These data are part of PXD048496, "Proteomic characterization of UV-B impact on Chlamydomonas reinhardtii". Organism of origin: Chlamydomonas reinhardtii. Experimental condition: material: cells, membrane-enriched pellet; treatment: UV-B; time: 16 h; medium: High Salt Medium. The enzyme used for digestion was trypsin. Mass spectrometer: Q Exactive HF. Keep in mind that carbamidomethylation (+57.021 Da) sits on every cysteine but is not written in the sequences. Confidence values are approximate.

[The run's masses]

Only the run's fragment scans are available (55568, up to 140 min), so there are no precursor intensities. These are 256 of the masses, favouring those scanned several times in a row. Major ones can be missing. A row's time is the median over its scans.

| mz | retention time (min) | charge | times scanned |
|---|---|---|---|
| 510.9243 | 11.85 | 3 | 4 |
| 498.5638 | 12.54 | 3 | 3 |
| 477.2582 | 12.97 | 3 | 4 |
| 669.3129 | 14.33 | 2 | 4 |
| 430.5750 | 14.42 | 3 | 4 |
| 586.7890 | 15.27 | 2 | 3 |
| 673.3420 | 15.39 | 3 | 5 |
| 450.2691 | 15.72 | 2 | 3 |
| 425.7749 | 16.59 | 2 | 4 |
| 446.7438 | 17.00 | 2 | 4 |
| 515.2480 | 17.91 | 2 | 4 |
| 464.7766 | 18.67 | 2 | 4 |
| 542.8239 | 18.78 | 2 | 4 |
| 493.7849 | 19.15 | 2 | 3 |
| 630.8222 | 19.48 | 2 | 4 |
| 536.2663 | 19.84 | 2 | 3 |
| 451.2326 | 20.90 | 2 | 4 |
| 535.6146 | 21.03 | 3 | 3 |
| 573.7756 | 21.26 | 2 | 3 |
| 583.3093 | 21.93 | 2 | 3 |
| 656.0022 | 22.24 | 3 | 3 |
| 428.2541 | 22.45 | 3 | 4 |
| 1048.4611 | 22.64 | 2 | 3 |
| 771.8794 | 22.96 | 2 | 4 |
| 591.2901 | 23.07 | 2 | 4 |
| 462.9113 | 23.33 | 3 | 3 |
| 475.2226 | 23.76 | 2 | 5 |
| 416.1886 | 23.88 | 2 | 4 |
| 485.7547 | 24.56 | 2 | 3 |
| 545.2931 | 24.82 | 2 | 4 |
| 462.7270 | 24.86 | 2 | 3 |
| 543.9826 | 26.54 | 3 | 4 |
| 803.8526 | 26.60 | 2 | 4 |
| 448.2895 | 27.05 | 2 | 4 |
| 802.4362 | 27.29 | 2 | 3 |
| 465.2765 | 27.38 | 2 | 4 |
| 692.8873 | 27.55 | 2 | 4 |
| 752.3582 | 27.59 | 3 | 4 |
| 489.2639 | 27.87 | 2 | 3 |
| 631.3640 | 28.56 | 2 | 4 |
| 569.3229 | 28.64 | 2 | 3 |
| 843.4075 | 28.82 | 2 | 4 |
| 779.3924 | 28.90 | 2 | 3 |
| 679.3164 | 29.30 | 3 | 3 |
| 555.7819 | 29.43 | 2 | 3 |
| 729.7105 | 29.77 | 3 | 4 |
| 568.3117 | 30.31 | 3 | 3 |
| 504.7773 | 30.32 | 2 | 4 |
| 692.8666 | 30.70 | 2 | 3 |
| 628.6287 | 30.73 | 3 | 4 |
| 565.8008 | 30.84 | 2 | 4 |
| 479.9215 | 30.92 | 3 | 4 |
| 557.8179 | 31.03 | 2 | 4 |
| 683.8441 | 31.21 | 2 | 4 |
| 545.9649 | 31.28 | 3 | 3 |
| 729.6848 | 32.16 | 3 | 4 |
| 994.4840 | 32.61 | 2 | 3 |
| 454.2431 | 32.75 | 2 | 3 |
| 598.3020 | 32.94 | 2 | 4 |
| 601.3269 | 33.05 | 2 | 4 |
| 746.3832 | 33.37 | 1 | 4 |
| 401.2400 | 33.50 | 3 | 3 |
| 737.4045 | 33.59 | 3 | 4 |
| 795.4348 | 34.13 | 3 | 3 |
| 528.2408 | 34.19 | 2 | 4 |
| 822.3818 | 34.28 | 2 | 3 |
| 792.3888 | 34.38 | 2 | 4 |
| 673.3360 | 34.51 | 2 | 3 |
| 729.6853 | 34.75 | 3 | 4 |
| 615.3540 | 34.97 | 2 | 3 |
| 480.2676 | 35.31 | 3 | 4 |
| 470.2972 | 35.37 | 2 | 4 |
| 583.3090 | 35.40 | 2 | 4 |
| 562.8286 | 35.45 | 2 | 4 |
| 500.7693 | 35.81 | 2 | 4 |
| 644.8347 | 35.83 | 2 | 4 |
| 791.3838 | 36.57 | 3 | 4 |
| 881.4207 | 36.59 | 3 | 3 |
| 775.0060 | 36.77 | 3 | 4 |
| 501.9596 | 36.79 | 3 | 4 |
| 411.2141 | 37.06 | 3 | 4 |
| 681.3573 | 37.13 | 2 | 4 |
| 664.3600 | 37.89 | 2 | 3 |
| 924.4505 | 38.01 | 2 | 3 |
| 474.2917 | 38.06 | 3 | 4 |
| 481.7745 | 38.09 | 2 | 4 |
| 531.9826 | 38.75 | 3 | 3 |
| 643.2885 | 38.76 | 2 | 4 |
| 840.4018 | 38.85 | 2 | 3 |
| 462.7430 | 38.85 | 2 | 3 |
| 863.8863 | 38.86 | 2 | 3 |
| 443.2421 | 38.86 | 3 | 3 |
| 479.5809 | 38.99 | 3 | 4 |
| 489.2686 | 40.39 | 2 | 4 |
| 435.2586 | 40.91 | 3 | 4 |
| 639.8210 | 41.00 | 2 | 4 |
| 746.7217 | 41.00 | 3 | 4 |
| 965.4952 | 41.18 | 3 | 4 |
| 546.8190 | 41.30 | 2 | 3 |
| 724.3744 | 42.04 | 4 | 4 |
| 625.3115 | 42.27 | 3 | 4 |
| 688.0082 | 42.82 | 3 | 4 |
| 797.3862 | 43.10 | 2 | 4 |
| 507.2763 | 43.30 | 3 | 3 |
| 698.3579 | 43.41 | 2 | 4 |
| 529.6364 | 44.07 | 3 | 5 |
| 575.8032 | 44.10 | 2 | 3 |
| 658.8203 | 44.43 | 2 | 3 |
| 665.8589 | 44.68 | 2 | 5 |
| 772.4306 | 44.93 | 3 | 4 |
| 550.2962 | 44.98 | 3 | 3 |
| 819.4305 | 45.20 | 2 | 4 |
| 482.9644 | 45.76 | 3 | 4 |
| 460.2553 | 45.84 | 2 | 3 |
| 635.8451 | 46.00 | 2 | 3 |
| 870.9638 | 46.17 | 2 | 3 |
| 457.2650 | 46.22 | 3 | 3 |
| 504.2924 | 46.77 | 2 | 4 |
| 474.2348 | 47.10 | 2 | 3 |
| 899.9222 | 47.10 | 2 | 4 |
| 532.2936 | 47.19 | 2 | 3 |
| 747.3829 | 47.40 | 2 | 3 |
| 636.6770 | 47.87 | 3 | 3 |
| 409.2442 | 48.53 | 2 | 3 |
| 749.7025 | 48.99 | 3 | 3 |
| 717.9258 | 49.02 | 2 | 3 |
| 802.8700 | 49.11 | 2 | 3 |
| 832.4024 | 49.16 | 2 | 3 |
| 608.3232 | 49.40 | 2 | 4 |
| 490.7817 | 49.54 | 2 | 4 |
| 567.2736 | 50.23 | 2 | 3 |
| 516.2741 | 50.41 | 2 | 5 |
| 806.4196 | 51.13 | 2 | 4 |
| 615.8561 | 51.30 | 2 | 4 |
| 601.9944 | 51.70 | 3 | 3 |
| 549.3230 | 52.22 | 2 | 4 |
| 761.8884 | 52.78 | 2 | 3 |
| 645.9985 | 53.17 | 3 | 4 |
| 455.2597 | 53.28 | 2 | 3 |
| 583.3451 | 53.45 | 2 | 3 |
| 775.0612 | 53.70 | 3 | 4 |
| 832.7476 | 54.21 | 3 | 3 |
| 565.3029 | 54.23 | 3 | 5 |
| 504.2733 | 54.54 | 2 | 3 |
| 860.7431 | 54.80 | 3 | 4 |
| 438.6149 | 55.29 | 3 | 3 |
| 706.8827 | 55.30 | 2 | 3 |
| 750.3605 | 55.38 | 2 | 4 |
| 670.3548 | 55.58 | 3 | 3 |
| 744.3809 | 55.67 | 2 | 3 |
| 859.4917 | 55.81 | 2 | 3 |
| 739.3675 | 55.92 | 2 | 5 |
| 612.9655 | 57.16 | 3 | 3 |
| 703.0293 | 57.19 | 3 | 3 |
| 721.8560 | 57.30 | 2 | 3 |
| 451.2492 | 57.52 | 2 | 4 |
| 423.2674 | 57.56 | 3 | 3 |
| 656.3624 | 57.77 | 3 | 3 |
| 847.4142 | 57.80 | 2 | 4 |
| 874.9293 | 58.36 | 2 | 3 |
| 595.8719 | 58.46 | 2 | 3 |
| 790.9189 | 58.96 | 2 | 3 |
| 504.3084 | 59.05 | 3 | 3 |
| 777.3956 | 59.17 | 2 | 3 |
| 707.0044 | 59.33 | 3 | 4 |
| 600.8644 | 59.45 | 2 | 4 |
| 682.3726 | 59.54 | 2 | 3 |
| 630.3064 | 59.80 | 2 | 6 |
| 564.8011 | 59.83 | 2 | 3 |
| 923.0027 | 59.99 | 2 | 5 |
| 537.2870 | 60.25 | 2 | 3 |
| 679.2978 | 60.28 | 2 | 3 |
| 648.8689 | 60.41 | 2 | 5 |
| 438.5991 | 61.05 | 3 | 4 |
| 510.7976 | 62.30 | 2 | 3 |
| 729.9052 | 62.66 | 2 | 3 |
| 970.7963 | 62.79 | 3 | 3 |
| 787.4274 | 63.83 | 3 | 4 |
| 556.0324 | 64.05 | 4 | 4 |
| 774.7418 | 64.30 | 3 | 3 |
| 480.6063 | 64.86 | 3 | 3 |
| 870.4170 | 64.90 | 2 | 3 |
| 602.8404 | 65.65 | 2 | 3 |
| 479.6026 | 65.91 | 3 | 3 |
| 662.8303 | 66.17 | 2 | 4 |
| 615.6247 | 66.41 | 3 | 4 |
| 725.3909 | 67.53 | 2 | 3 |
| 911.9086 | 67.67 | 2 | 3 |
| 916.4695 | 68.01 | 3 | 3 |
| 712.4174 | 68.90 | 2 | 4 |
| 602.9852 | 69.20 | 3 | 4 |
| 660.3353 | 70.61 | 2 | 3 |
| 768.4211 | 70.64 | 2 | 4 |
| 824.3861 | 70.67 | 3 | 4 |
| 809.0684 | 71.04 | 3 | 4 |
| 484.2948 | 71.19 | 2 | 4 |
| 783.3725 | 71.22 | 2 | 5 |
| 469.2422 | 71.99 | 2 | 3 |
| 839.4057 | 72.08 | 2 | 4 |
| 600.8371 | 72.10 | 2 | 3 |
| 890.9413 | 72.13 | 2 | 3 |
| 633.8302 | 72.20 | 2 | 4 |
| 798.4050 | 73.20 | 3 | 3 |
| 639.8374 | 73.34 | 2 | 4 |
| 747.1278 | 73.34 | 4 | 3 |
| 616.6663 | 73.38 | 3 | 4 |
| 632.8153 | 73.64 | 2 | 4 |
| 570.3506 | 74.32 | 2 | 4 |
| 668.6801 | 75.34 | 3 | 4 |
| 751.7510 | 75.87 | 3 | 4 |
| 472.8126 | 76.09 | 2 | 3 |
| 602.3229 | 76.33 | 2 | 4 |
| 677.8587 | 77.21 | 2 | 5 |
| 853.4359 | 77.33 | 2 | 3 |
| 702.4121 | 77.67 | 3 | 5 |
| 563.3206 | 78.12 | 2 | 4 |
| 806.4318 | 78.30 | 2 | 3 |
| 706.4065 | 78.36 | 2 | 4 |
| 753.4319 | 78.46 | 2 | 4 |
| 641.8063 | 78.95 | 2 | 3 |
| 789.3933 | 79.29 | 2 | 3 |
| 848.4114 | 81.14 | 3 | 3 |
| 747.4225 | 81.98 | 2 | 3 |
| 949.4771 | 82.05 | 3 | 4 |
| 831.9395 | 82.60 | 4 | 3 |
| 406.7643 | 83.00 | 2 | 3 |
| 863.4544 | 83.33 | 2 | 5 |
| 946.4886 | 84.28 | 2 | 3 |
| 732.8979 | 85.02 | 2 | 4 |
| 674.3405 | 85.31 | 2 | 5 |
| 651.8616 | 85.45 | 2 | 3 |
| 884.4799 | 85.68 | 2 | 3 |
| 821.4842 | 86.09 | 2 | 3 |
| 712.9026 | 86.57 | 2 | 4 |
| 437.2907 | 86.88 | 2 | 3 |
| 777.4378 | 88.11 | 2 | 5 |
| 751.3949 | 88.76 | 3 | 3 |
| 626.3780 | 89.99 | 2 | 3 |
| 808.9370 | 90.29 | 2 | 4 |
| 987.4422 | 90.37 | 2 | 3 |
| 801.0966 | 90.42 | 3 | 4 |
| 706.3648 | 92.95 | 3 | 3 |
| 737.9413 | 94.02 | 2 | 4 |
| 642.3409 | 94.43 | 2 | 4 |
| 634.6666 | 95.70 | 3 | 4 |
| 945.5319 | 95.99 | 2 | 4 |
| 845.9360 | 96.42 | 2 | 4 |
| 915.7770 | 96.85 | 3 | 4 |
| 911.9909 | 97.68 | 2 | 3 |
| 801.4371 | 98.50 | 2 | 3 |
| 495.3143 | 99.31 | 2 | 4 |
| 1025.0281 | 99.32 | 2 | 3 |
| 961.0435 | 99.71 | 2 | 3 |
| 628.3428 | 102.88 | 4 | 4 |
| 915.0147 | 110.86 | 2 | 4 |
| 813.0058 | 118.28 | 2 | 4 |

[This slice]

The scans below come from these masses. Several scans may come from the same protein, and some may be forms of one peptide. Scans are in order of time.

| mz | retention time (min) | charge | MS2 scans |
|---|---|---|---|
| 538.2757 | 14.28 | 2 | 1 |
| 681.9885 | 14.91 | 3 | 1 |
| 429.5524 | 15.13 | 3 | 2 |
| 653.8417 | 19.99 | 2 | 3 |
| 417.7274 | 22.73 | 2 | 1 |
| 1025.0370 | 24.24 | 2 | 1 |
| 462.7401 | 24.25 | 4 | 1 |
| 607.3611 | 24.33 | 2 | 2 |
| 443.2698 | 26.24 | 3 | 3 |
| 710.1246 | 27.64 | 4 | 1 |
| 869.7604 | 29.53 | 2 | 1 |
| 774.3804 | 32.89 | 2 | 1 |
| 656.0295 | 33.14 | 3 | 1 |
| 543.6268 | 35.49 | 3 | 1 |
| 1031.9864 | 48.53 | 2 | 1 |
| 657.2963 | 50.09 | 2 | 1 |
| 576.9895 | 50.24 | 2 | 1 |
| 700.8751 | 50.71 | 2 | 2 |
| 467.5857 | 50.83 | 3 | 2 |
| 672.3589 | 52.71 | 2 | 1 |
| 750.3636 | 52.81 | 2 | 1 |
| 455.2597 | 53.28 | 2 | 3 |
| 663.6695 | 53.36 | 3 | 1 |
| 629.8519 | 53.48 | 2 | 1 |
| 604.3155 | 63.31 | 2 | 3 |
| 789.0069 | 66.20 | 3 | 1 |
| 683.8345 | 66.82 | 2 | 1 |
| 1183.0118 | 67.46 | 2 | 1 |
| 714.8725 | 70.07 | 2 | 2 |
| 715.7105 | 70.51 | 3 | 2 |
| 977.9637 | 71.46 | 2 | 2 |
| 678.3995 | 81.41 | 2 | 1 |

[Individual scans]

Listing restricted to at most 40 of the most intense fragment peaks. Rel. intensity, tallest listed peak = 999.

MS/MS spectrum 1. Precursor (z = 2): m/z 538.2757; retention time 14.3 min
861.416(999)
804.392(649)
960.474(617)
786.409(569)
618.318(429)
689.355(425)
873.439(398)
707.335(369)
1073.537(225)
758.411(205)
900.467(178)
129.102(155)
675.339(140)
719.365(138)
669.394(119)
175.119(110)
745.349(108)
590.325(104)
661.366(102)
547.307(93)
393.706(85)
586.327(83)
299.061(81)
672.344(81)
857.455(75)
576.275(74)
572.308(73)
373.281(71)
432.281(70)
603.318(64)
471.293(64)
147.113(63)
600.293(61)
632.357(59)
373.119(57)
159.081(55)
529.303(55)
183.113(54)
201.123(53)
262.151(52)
Best hit: LTGPCDTLAK 99%
Ions assigned: 861.416 [y(8)], 804.392 [y(7)], 707.335 [y(6)], 129.102 [y(1)-18], 547.307 [y(5)], 432.281 [y(4)], 147.113 [y(1)], 373.119 [int PCD], 529.303 [y(5)-18], 201.123 [y(2)-17]

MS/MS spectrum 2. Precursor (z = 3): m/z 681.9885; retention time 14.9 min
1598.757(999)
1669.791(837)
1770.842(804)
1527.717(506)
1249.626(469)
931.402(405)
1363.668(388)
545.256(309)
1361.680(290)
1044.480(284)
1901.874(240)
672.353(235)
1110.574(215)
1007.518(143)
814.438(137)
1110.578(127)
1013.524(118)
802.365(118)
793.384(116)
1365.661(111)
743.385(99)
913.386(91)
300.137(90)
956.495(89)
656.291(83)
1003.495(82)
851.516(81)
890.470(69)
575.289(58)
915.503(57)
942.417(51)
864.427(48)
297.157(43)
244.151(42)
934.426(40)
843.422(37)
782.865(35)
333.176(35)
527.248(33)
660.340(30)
Best hit: AAMTAAYDTQARPEYASAR 90%
Ions assigned: 1598.757 [y(14)], 1669.791 [y(15)], 1770.842 [y(16)], 1527.717 [y(13)], 1249.626 [y(11)], 1901.874 [y(17)], 793.384 [y(7)], 1003.495 [y(9)-17]

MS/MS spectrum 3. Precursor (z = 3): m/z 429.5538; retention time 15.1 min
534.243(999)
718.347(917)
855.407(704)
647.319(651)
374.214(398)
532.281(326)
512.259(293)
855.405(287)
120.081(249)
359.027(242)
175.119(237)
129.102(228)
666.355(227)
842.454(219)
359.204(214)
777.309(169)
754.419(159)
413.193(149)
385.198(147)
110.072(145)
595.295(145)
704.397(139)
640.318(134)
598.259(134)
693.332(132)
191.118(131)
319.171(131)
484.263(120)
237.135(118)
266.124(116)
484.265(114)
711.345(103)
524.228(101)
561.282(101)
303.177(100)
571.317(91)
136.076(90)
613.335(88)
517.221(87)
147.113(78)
Best hit: GAHFVQLCAQR 99%
Ions assigned: 534.243 [y(4)], 374.214 [y(3)], 512.259 [b(5)], 120.081 [imm F], 175.119 [y(1)], 413.193 [b(4)], 385.198 [a(4)], 110.072 [imm H], 640.318 [b(6)], 266.124 [b(3)], 484.265 [a(5)], 303.177 [y(2)], 517.221 [y(4)-17]
Likely interfering peptide: AFIVHADNVGSR/3 at m/z 429.23, with 319.171 [y(3)], 532.281 [y(5)], 718.347 [y(7)], 855.405 [y(8)]

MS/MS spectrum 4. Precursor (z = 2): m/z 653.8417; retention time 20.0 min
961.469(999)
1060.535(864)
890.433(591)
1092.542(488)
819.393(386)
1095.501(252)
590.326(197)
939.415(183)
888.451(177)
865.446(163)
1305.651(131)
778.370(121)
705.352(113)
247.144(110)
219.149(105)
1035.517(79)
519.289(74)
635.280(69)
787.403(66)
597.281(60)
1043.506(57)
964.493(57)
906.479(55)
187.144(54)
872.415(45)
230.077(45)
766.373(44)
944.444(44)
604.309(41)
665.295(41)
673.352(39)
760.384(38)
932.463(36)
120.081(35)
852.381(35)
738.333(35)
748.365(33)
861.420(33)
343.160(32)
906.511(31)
Best hit: FVVAANDAGSISR 99%
Ions assigned: 961.469 [y(10)], 1060.535 [y(11)], 890.433 [y(9)], 819.393 [y(8)], 590.326 [y(6)], 705.352 [y(7)], 247.144 [b(2)], 219.149 [a(2)], 519.289 [y(5)], 1043.506 [y(11)-17], 872.415 [y(9)-18], 230.077 [int ND], 944.444 [y(10)-17], 120.081 [imm F]

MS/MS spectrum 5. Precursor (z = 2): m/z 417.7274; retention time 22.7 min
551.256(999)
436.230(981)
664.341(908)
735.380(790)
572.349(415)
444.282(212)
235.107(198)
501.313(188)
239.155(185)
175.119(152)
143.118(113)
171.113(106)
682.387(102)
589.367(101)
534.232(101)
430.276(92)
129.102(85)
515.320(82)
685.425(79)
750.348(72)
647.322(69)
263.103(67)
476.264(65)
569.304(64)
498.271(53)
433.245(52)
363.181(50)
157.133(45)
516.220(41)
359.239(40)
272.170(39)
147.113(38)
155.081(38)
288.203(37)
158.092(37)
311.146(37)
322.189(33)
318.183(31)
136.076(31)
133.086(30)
Best hit: DFAAAALR 99%
Ions assigned: 572.349 [y(6)], 235.107 [a(2)], 501.313 [y(5)], 175.119 [y(1)], 430.276 [y(4)], 263.103 [b(2)], 359.239 [y(3)], 288.203 [y(2)], 158.092 [y(1)-17]
Likely interfering peptide: FGLAPTVK/2 at m/z 416.75, with 147.113 [y(1)], 318.183 [b(3)], 444.282 [y(4)], 515.320 [y(5)], 685.425 [y(7)]

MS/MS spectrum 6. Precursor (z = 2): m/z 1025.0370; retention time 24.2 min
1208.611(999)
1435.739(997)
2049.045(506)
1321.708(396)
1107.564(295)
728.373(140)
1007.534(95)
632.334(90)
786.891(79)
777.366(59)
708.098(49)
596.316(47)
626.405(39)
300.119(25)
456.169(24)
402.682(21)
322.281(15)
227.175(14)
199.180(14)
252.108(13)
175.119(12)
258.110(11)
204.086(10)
Best hit: LIYSHNLTSTSTVGAEVTR 90%
Ions assigned: 1208.611 [y(12)], 1435.739 [y(14)], 1107.564 [y(11)], 728.373 [b(6)], 632.334 [y(6)], 596.316 [b(5)-18], 227.175 [b(2)], 199.180 [a(2)], 252.108 [int HN], 175.119 [y(1)], 258.110 [int GAE]

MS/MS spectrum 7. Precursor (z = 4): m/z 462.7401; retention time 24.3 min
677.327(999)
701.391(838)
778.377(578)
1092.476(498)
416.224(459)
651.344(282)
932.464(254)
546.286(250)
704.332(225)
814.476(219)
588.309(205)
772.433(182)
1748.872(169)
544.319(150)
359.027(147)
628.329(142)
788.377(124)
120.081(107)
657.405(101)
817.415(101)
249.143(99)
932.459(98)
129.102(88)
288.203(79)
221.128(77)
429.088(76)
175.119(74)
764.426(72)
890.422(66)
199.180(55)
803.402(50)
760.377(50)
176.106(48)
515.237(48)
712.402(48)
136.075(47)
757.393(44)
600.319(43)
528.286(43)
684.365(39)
Best hit: VSDRTPFICDLKPSGR 99%
Ions assigned: 416.224 [y(4)], 932.464 [y(8)], 772.433 [y(7)], 1748.872 [y(15)], 544.319 [y(5)], 120.081 [imm F], 657.405 [y(6)], 175.119 [y(1)], 803.402 [b(7)]

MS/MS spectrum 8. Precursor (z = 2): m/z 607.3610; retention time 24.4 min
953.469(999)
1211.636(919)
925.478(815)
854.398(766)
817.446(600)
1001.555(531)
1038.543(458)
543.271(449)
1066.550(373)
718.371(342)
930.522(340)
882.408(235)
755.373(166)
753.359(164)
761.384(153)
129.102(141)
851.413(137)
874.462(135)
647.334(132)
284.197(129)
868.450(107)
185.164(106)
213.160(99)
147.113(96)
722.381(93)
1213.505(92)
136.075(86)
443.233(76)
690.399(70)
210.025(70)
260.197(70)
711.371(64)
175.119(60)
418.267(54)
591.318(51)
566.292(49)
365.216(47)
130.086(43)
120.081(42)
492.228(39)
Best hit: LVAIVANDATVK 99%
Ions assigned: 817.446 [y(8)], 1001.555 [y(10)], 718.371 [y(7)], 930.522 [y(9)], 129.102 [y(1)-18], 647.334 [y(6)], 284.197 [b(3)], 185.164 [a(2)], 213.160 [b(2)], 147.113 [y(1)], 418.267 [y(4)], 130.086 [y(1)-17]

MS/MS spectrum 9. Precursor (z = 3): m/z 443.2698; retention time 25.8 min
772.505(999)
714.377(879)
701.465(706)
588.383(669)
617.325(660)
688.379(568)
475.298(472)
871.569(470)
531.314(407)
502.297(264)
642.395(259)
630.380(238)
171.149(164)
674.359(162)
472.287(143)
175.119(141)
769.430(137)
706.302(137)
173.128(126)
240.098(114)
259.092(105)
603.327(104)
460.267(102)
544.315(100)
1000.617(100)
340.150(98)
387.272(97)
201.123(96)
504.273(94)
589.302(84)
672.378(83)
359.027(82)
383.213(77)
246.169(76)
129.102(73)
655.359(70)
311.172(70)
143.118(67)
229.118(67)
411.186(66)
Best hit: VVEEVALIATKR 99%
Ions assigned: 772.505 [y(7)], 701.465 [y(6)], 588.383 [y(5)], 475.298 [y(4)], 871.569 [y(8)], 171.149 [a(2)], 175.119 [y(1)], 1000.617 [y(9)]

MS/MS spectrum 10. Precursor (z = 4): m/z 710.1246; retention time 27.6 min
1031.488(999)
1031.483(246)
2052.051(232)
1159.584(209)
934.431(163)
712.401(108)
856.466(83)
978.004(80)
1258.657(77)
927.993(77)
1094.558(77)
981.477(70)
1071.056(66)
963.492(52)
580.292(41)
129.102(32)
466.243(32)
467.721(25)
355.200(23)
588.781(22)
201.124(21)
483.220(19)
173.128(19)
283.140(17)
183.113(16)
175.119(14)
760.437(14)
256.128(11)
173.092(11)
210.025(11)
Best hit: VTATIN(+0.98)GKPTPQAADIVKPPNAADYQR 90%
Ions assigned: 1031.488 [y(9)], 2052.051 [y(19)], 1159.584 [y(10)], 934.431 [y(8)], 978.004 [y(18)^2], 1258.657 [y(11)], 580.292 [y(10)^2], 466.243 [y(3)], 467.721 [y(8)^2], 355.200 [b(4)-18], 201.124 [b(2)], 483.220 [int PQAAD], 173.128 [a(2)], 283.140 [int PNA], 183.113 [b(2)-18], 175.119 [y(1)], 173.092 [int TA]

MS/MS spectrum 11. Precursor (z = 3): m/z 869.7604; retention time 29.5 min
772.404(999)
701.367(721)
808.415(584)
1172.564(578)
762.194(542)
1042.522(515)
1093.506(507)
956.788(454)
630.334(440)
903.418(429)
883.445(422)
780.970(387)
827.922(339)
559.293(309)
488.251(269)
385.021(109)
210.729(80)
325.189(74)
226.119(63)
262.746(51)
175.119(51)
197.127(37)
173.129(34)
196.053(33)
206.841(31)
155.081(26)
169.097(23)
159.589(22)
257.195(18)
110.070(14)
Best hit: GPGAVTEPVPGLGSSENTGQAAAAGAGAGR 90%
Ions assigned: 772.404 [y(10)], 701.367 [y(9)], 808.415 [b(9)], 1172.564 [y(14)], 630.334 [y(8)], 883.445 [y(11)-17], 559.293 [y(7)], 488.251 [y(6)], 226.119 [int PGA], 175.119 [y(1)], 197.127 [int PV], 155.081 [b(2)]

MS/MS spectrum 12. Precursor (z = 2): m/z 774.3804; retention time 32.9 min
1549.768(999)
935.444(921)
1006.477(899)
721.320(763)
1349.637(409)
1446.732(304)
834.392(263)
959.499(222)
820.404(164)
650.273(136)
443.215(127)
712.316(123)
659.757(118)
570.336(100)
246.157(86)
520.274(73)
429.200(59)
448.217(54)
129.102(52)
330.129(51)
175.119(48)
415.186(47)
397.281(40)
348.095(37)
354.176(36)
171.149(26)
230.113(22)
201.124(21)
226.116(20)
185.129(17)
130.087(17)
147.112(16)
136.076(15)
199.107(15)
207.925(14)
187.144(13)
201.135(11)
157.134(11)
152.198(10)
Best hit: VVDDLATIASDSDAR 99%
Ions assigned: 935.444 [y(9)], 1006.477 [y(10)], 721.320 [y(7)], 1349.637 [y(13)], 834.392 [y(8)], 650.273 [y(6)], 443.215 [int VDDL], 246.157 [y(2)], 429.200 [b(4)], 448.217 [y(4)], 330.129 [int VDD], 175.119 [y(1)], 415.186 [int DDLA], 171.149 [a(2)], 185.129 [int LA], 157.134 [int LA-28]

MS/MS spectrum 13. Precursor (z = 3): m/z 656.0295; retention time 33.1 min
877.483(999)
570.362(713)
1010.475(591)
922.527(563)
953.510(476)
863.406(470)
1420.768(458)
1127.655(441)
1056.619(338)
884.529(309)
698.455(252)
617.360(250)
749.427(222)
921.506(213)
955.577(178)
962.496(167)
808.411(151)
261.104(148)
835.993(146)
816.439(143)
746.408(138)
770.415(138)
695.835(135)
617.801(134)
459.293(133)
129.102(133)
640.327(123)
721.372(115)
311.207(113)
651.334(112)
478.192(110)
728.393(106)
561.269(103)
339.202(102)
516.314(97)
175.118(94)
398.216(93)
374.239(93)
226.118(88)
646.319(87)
Best hit: APGLATEAQATAWKPVVQK 99%
Ions assigned: 570.362 [y(5)], 1127.655 [y(10)], 1056.619 [y(9)], 884.529 [y(7)], 698.455 [y(6)], 955.577 [y(8)], 770.415 [y(14)-17^2], 129.102 [y(1)-18], 640.327 [b(7)], 311.207 [a(4)], 728.393 [y(13)^2], 339.202 [b(4)], 374.239 [y(3)], 226.118 [b(3)]

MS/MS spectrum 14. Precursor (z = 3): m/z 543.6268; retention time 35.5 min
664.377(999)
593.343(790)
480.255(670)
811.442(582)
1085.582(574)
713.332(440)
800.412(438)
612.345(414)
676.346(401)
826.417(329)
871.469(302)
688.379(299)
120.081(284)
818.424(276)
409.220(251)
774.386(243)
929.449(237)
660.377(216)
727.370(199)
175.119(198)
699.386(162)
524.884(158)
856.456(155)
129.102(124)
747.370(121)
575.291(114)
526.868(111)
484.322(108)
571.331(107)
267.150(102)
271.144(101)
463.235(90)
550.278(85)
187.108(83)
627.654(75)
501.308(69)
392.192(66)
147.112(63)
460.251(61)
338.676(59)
Best hit: KLATSDTTFALAYAR 99%
Ions assigned: 664.377 [y(6)], 593.343 [y(5)], 480.255 [y(4)], 811.442 [y(7)], 800.412 [b(8)-18], 120.081 [imm F], 818.424 [b(8)], 409.220 [y(3)], 175.119 [y(1)], 463.235 [y(4)-17], 501.308 [b(5)], 392.192 [y(3)-17]

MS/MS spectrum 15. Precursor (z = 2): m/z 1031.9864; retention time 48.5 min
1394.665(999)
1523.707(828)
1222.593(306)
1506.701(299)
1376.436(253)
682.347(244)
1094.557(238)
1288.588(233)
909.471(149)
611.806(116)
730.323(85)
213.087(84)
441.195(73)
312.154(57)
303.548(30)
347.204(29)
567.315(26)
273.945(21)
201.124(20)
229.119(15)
Best hit: DLPDVEGDQANNISTFATR 99%
Ions assigned: 1394.665 [y(13)], 1523.707 [y(14)], 1506.701 [y(14)-17], 682.347 [y(6)], 1094.557 [y(10)], 909.471 [y(8)], 611.806 [y(11)^2], 213.087 [int PD], 441.195 [b(4)], 312.154 [int PDV], 347.204 [y(3)], 201.124 [a(2)], 229.119 [b(2)]

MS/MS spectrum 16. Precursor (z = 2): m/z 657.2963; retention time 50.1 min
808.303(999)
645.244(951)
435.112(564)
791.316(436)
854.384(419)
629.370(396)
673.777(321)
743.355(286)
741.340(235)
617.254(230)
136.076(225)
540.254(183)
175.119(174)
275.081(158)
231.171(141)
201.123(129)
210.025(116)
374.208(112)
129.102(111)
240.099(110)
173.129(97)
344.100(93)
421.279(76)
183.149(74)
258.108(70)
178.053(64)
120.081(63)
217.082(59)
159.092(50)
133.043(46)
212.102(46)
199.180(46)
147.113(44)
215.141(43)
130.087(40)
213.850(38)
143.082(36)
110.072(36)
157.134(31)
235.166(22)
Best hit: NCCPLYTSSLV 95%
Ions assigned: 808.303 [b(6)], 645.244 [b(5)], 435.112 [b(3)], 617.254 [a(5)], 136.076 [imm Y], 275.081 [b(2)], 231.171 [y(2)], 201.123 [int SL], 374.208 [int PLY], 173.129 [int SL-28], 133.043 [imm C(cam)]

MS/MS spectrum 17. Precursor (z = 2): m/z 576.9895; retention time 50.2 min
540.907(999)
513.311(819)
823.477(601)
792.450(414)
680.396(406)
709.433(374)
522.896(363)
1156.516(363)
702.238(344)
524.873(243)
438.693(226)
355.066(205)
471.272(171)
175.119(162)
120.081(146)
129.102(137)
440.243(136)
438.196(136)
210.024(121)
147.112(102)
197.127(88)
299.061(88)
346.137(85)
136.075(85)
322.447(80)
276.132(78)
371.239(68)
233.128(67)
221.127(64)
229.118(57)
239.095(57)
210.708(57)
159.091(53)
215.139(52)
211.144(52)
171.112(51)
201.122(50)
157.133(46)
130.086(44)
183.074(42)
Best hit: not identified

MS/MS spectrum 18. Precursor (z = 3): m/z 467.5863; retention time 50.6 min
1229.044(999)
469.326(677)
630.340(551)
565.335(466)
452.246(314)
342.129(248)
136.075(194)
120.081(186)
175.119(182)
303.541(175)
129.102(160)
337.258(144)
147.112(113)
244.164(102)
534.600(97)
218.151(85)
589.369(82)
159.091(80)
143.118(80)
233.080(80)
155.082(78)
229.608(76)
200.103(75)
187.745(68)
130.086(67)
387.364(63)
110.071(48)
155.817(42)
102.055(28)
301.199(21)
Best hit: AGAPVPEDVLAYAK 90%
Ions assigned: 565.335 [y(5)], 452.246 [y(4)], 342.129 [int PED], 136.075 [imm Y], 129.102 [y(1)-18], 147.112 [y(1)], 218.151 [y(2)], 200.103 [b(3)], 130.086 [y(1)-17], 102.055 [imm E]

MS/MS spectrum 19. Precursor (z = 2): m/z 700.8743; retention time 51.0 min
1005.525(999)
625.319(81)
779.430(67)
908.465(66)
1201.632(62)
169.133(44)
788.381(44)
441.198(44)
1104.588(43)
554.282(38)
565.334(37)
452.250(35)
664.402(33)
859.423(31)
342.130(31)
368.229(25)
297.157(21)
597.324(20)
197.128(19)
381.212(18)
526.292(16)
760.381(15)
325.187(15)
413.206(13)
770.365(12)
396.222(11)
Best hit: AGAPVPEDVLAYAK 99%
Ions assigned: 1005.525 [y(9)], 625.319 [int PEDVLA], 779.430 [y(7)], 908.465 [y(8)], 1201.632 [y(11)], 169.133 [int PV-28], 441.198 [int VPED], 1104.588 [y(10)], 554.282 [int PEDVL], 565.334 [y(5)], 452.250 [y(4)], 664.402 [y(6)], 342.130 [int PED], 368.229 [a(5)], 297.157 [b(4)], 197.128 [int PV], 381.212 [y(3)], 325.187 [int GAPV], 396.222 [b(5)]

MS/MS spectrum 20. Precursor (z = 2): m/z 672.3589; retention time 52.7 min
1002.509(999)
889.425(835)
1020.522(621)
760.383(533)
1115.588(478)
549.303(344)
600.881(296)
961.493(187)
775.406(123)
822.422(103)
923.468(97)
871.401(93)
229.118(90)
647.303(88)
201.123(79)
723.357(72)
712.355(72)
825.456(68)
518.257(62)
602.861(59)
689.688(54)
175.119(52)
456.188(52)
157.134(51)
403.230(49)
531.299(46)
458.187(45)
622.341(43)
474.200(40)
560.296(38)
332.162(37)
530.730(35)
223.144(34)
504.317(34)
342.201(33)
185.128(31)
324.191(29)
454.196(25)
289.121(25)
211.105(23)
Best hit: EVILELEDVER 99%
Ions assigned: 1002.509 [y(8)], 889.425 [y(7)], 760.383 [y(6)], 1115.588 [y(9)], 923.468 [b(8)-18], 229.118 [b(2)], 647.303 [y(5)], 201.123 [a(2)], 518.257 [y(4)], 175.119 [y(1)], 403.230 [y(3)], 342.201 [b(3)], 324.191 [b(3)-18], 211.105 [b(2)-18]

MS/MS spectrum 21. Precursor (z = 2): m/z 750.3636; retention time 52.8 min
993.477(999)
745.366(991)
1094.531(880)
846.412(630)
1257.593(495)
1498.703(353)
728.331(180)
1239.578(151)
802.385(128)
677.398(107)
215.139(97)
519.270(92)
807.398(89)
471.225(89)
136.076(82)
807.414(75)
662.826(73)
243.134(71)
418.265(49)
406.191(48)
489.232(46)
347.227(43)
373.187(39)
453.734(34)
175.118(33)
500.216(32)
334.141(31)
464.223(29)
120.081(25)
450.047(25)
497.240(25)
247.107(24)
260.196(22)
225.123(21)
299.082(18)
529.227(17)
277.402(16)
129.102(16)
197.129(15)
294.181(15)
Best hit: ELYTFTPELCAR 99%
Ions assigned: 993.477 [y(8)], 745.366 [y(6)], 1094.531 [b(9)], 846.412 [y(7)], 1257.593 [y(10)], 728.331 [y(6)-17], 1239.578 [y(10)-18], 215.139 [a(2)], 519.270 [y(4)], 136.076 [imm Y], 243.134 [b(2)], 406.191 [b(3)], 489.232 [b(4)-18], 373.187 [y(6)^2], 175.118 [y(1)], 500.216 [int PELC], 120.081 [imm F], 497.240 [y(8)^2], 225.123 [b(2)-18]

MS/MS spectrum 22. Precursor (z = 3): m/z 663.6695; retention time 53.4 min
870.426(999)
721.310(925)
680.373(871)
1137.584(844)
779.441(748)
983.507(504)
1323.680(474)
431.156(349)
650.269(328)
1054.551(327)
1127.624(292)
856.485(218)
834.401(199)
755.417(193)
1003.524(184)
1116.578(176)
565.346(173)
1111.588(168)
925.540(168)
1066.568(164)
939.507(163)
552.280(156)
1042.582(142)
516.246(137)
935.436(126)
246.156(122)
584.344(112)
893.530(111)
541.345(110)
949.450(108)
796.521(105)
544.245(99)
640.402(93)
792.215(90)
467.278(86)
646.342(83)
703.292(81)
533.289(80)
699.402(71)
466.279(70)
Relative to scan 12, this peptide measures about 441.24 Da heavier. Shared peaks include scan 12's y(2), y(6), y(7), y(8) and y(9). Shifted by that mass: that scan's b(4) to 870.426 (b(8) here).
Best hit: VADRVVDDLATIASDSDAR 90%
Ions assigned: 870.426 [b(8)], 721.310 [y(7)], 1137.584 [b(11)-18], 983.507 [b(9)], 650.269 [y(6)], 1054.551 [b(10)], 834.401 [y(8)], 755.417 [b(7)], 935.436 [y(9)], 246.156 [y(2)], 703.292 [y(7)-18]

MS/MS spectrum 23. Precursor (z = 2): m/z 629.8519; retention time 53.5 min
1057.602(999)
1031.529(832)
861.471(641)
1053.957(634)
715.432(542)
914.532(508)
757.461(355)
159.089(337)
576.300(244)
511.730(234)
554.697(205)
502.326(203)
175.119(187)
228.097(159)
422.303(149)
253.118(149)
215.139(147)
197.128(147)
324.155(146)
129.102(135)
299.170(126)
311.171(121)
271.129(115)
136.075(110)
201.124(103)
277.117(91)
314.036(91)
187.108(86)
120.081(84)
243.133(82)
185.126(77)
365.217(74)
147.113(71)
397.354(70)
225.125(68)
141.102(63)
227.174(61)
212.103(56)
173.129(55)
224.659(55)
Best hit: unidentified

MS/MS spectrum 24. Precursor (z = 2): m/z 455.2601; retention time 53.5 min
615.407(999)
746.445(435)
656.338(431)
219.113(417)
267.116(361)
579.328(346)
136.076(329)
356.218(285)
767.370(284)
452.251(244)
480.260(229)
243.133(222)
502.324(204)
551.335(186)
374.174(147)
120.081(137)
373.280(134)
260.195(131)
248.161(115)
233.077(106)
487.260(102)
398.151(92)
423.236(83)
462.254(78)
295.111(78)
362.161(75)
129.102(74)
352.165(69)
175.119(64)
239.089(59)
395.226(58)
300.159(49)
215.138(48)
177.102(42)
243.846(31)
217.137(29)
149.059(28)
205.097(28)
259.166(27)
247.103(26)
Best hit: YMLELLK 99%
Ions assigned: 615.407 [y(5)], 746.445 [y(6)], 267.116 [a(2)], 136.076 [imm Y], 356.218 [int LEL], 502.324 [y(4)], 374.174 [int MLE], 373.280 [y(3)], 260.195 [y(2)], 487.260 [int MLEL], 295.111 [b(2)], 129.102 [y(1)-18]

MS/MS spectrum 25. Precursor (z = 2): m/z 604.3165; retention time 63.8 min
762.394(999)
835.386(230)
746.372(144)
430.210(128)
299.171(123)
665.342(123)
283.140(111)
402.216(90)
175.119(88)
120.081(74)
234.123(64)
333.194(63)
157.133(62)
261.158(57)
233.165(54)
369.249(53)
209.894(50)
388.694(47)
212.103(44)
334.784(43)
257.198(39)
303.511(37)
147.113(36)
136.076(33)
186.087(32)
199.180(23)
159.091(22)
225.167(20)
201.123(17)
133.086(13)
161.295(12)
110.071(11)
Best hit: LANFPNAFWK 75% or anything else 25%
Ions assigned: 762.394 [y(6)], 430.210 [int ANFP], 299.171 [b(3)], 665.342 [y(5)], 283.140 [int PNA], 120.081 [imm F], 333.194 [y(2)], 157.133 [a(2)], 212.103 [int PN], 147.113 [y(1)], 186.087 [int AN], 159.091 [imm W]

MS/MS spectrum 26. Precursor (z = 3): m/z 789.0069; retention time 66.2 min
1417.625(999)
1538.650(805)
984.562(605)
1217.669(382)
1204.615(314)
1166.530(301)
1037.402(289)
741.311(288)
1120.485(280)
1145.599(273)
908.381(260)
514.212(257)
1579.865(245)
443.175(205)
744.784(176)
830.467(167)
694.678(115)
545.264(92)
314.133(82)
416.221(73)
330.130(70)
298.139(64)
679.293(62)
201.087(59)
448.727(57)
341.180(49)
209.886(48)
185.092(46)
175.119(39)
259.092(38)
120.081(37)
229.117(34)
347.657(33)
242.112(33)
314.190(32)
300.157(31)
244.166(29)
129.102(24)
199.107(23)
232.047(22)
Best hit: (+42.01)-AAEEAVEAAPEAFEESM(+15.99)ESGPR 40% or anything else 60%
Ions assigned: 1417.625 [y(13)-64], 1037.402 [y(9)], 741.311 [y(13)^2], 1120.485 [y(10)-64], 908.381 [y(8)], 514.212 [b(5)], 443.175 [b(4)], 545.264 [y(5)], 314.133 [b(3)], 416.221 [y(4)], 330.130 [int AEE], 298.139 [int APE], 185.092 [b(2)], 175.119 [y(1)], 120.081 [imm F], 242.112 [int SGP]

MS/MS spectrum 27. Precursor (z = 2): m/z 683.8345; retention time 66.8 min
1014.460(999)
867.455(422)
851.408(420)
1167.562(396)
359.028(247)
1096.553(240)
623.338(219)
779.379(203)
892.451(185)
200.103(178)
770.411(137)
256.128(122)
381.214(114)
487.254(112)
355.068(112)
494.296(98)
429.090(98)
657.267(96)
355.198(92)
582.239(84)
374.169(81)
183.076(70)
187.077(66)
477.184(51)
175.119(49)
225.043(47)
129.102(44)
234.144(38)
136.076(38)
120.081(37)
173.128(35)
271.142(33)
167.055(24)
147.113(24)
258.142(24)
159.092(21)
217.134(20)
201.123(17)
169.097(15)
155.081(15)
Best hit: AQADNPFELFSK 99%
Ions assigned: 867.455 [y(7)], 1167.562 [y(10)], 623.338 [y(5)], 200.103 [b(2)], 770.411 [y(6)], 381.214 [y(3)], 487.254 [int PFEL], 494.296 [y(4)], 374.169 [int PFE], 183.076 [b(2)-17], 129.102 [y(1)-18], 234.144 [y(2)], 120.081 [imm F], 271.142 [b(3)], 147.113 [y(1)]

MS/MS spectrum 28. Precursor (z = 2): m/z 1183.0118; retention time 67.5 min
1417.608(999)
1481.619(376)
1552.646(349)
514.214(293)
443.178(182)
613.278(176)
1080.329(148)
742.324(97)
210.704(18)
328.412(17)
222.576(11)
Best hit: (+42.01)-AAEEAVEAAPEAFEESM(+15.99)ESGPR 35% or anything else 65%
Ions assigned: 1481.619 [y(13)], 1552.646 [y(14)], 514.214 [b(5)], 443.178 [b(4)], 613.278 [b(6)], 742.324 [b(7)]

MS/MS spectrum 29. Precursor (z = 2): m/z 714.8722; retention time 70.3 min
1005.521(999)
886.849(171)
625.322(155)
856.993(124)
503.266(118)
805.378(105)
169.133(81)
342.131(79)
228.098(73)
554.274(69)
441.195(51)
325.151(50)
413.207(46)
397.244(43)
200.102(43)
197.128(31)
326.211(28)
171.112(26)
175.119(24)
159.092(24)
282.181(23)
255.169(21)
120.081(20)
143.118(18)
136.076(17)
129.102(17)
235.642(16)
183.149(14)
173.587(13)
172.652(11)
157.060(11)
Best hit: (+27.99)-AGAPVPEDVLAYAK 35% or anything else 65%
Ions assigned: 1005.521 [y(9)], 625.322 [int PEDVLA], 503.266 [y(9)^2], 169.133 [int PV-28], 342.131 [int PED], 228.098 [b(3)], 441.195 [int VPED], 325.151 [b(4)], 200.102 [a(3)], 197.128 [int PV], 136.076 [imm Y], 129.102 [y(1)-18], 157.060 [b(2)]

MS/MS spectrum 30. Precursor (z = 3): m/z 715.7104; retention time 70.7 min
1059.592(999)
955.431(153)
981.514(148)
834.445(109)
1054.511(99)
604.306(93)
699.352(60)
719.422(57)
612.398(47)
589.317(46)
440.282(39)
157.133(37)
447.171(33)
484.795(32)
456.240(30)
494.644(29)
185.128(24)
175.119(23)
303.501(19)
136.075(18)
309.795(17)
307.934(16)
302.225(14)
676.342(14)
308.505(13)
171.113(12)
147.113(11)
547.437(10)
Best hit: ALSTEEVEQVPKDFAAAALR 90%
Ions assigned: 1059.592 [y(10)], 834.445 [y(8)], 719.422 [y(7)], 157.133 [a(2)], 447.171 [int STEE], 185.128 [b(2)], 175.119 [y(1)]

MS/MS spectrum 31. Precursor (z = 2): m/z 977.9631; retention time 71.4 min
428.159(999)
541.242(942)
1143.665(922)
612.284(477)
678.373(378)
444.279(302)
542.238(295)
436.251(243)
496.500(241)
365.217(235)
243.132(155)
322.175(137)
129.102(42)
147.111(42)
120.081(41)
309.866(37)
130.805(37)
Best hit: IEFNVNDACDVFSPSLK 90%
Ions assigned: 678.373 [y(6)], 444.279 [y(4)], 243.132 [b(2)], 129.102 [y(1)-18], 147.111 [y(1)], 120.081 [imm F]

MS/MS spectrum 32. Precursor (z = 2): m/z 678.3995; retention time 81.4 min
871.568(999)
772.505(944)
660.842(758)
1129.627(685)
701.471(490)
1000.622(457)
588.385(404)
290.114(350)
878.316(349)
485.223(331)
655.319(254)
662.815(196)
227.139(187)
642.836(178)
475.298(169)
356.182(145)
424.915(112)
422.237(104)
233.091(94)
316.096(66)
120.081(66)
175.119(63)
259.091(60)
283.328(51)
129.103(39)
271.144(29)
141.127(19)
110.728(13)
Against scan 9, this peptide measures about 28.00 Da heavier. Shared peaks include scan 9's y(1), y(4), y(5), y(6), y(7), y(8) and y(9).
Best hit: (+27.99)-VVEEVALIATKR 90%
Ions assigned: 871.568 [y(8)], 772.505 [y(7)], 701.471 [y(6)], 1000.622 [y(9)], 588.385 [y(5)], 485.223 [b(4)], 655.319 [b(6)], 227.139 [b(2)], 475.298 [y(4)], 356.182 [b(3)], 175.119 [y(1)], 259.091 [int EE]

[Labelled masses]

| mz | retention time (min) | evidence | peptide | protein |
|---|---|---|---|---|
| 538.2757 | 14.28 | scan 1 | LTGPCDTLAK | Pherophorin domain-containing protein (A0A2K3DT09) |
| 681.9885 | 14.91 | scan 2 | AAMTAAYDTQARPEYASAR | methylcrotonoyl-CoA carboxylase (A0A2K3DXT5) |
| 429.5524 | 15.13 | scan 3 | GAHFVQLCAQR | methylcrotonoyl-CoA carboxylase (A0A2K3DXT5) |
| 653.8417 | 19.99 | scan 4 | FVVAANDAGSISR | SAM-dependent MTase RsmB/NOP-type domain-containing protein (A0A2K3DXQ0) |
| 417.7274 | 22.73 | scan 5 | DFAAAALR | NADH:flavin oxidoreductase/NADH oxidase N-terminal domain-containing protein (A8J6R7) |
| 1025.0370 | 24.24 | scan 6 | LIYSHNLTSTSTVGAEVTR | Uncharacterized protein (A8I528) |
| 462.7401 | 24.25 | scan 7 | VSDRTPFICDLKPSGR | dihydroxy-acid dehydratase (A8IX80) |
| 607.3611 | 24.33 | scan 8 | LVAIVANDATVK | methylcrotonoyl-CoA carboxylase (A0A2K3DXT5) |
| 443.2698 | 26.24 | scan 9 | VVEEVALIATKR | Uncharacterized protein (A8JGK1) |
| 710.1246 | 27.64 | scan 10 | VTATIN(+0.98)GKPTPQAADIVKPPNAADYQR | Pherophorin domain-containing protein (A0A2K3DT09) |
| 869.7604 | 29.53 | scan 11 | GPGAVTEPVPGLGSSENTGQAAAAGAGAGR | diphthine methyl ester synthase (A0A2K3DRT9) |
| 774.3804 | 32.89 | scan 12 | VVDDLATIASDSDAR | Pherophorin domain-containing protein (A0A2K3DT09) |
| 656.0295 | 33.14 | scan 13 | APGLATEAQATAWKPVVQK | NADH:flavin oxidoreductase/NADH oxidase N-terminal domain-containing protein (A8J6R7) |
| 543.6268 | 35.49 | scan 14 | KLATSDTTFALAYAR | Uncharacterized protein (A8I528) |
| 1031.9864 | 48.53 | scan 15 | DLPDVEGDQANNISTFATR | HST |
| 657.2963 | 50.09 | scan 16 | NCCPLYTSSLV | Pherophorin-C6 protein (Q3HTK1) |
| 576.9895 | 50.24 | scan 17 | no label | - |
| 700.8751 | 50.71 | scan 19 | AGAPVPEDVLAYAK | LHCSR1 |
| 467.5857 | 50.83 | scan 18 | AGAPVPEDVLAYAK | LHCSR1 |
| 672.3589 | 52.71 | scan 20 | EVILELEDVER | LHCSR1 |
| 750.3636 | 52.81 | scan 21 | ELYTFTPELCAR | Pherophorin domain-containing protein (A0A2K3DT09) |
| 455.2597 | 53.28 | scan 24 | YMLELLK | dihydroxy-acid dehydratase (A8IX80) |
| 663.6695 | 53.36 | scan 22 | VADRVVDDLATIASDSDAR | Pherophorin domain-containing protein (A0A2K3DT09) |
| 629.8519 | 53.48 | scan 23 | no label | - |
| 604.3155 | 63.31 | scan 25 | LANFPNAFWK (uncertain) | HST, if the peptide is right |
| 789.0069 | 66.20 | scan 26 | (+42.01)-AAEEAVEAAPEAFEESM(+15.99)ESGPR (only a guess) | Uncharacterized protein (A8I8A6), if the peptide is right |
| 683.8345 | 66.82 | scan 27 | AQADNPFELFSK | TLA1 |
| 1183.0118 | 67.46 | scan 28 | (+42.01)-AAEEAVEAAPEAFEESM(+15.99)ESGPR (only a guess) | Uncharacterized protein (A8I8A6), if the peptide is right |
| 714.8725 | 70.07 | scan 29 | (+27.99)-AGAPVPEDVLAYAK (only a guess) | LHCSR1, if the peptide is right |
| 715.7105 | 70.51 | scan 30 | ALSTEEVEQVPKDFAAAALR | NADH:flavin oxidoreductase/NADH oxidase N-terminal domain-containing protein (A8J6R7) |
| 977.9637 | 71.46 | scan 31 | IEFNVNDACDVFSPSLK | Pherophorin-C6 protein (Q3HTK1) |
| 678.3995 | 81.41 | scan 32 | (+27.99)-VVEEVALIATKR | Uncharacterized protein (A8JGK1) |

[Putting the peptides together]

- Scans 1, 10, 12, 21 and 22: 5 peptides of Pherophorin domain-containing protein (CHLRE_05g238687v5, A0A2K3DT09). These scans cover residues 107-133, 156-165 and 257-287 of its 768 residues.
- Scans 2, 3 and 8: 3 peptides of methylcrotonoyl-CoA carboxylase (CHLRE_03g181200v5, A0A2K3DXT5). These scans cover residues 173-184, 428-438 and 551-569 of its 610 residues.
- Scans 5, 13 and 30: 3 peptides of NADH:flavin oxidoreductase/NADH oxidase N-terminal domain-containing protein (CHLRE_17g727300v5, A8J6R7). These scans cover residues 77-95 and 151-170 of its 391 residues.
- Scans 6 and 14: 2 peptides of Uncharacterized protein (CHLRE_05g241950v5, A8I528). These scans cover residues 187-220 of its 276 residues.
- Scans 7 and 24: 2 peptides of dihydroxy-acid dehydratase (CHLRE_03g206600v5, A8IX80). These scans cover residues 284-290 and 343-358 of its 604 residues.
- Scans 16 and 31: 2 peptides of Pherophorin-C6 protein (Q3HTK1). These scans cover residues 79-95 and 491-501 of its 501 residues.
- Scans 18, 19 and 20: 2 peptides of Light-harvesting complex stress-related protein 1, chloroplastic (LHCSR1, P93664). These scans cover residues 34-47 and 227-237 of its 253 residues. Scan 29 may belong here too.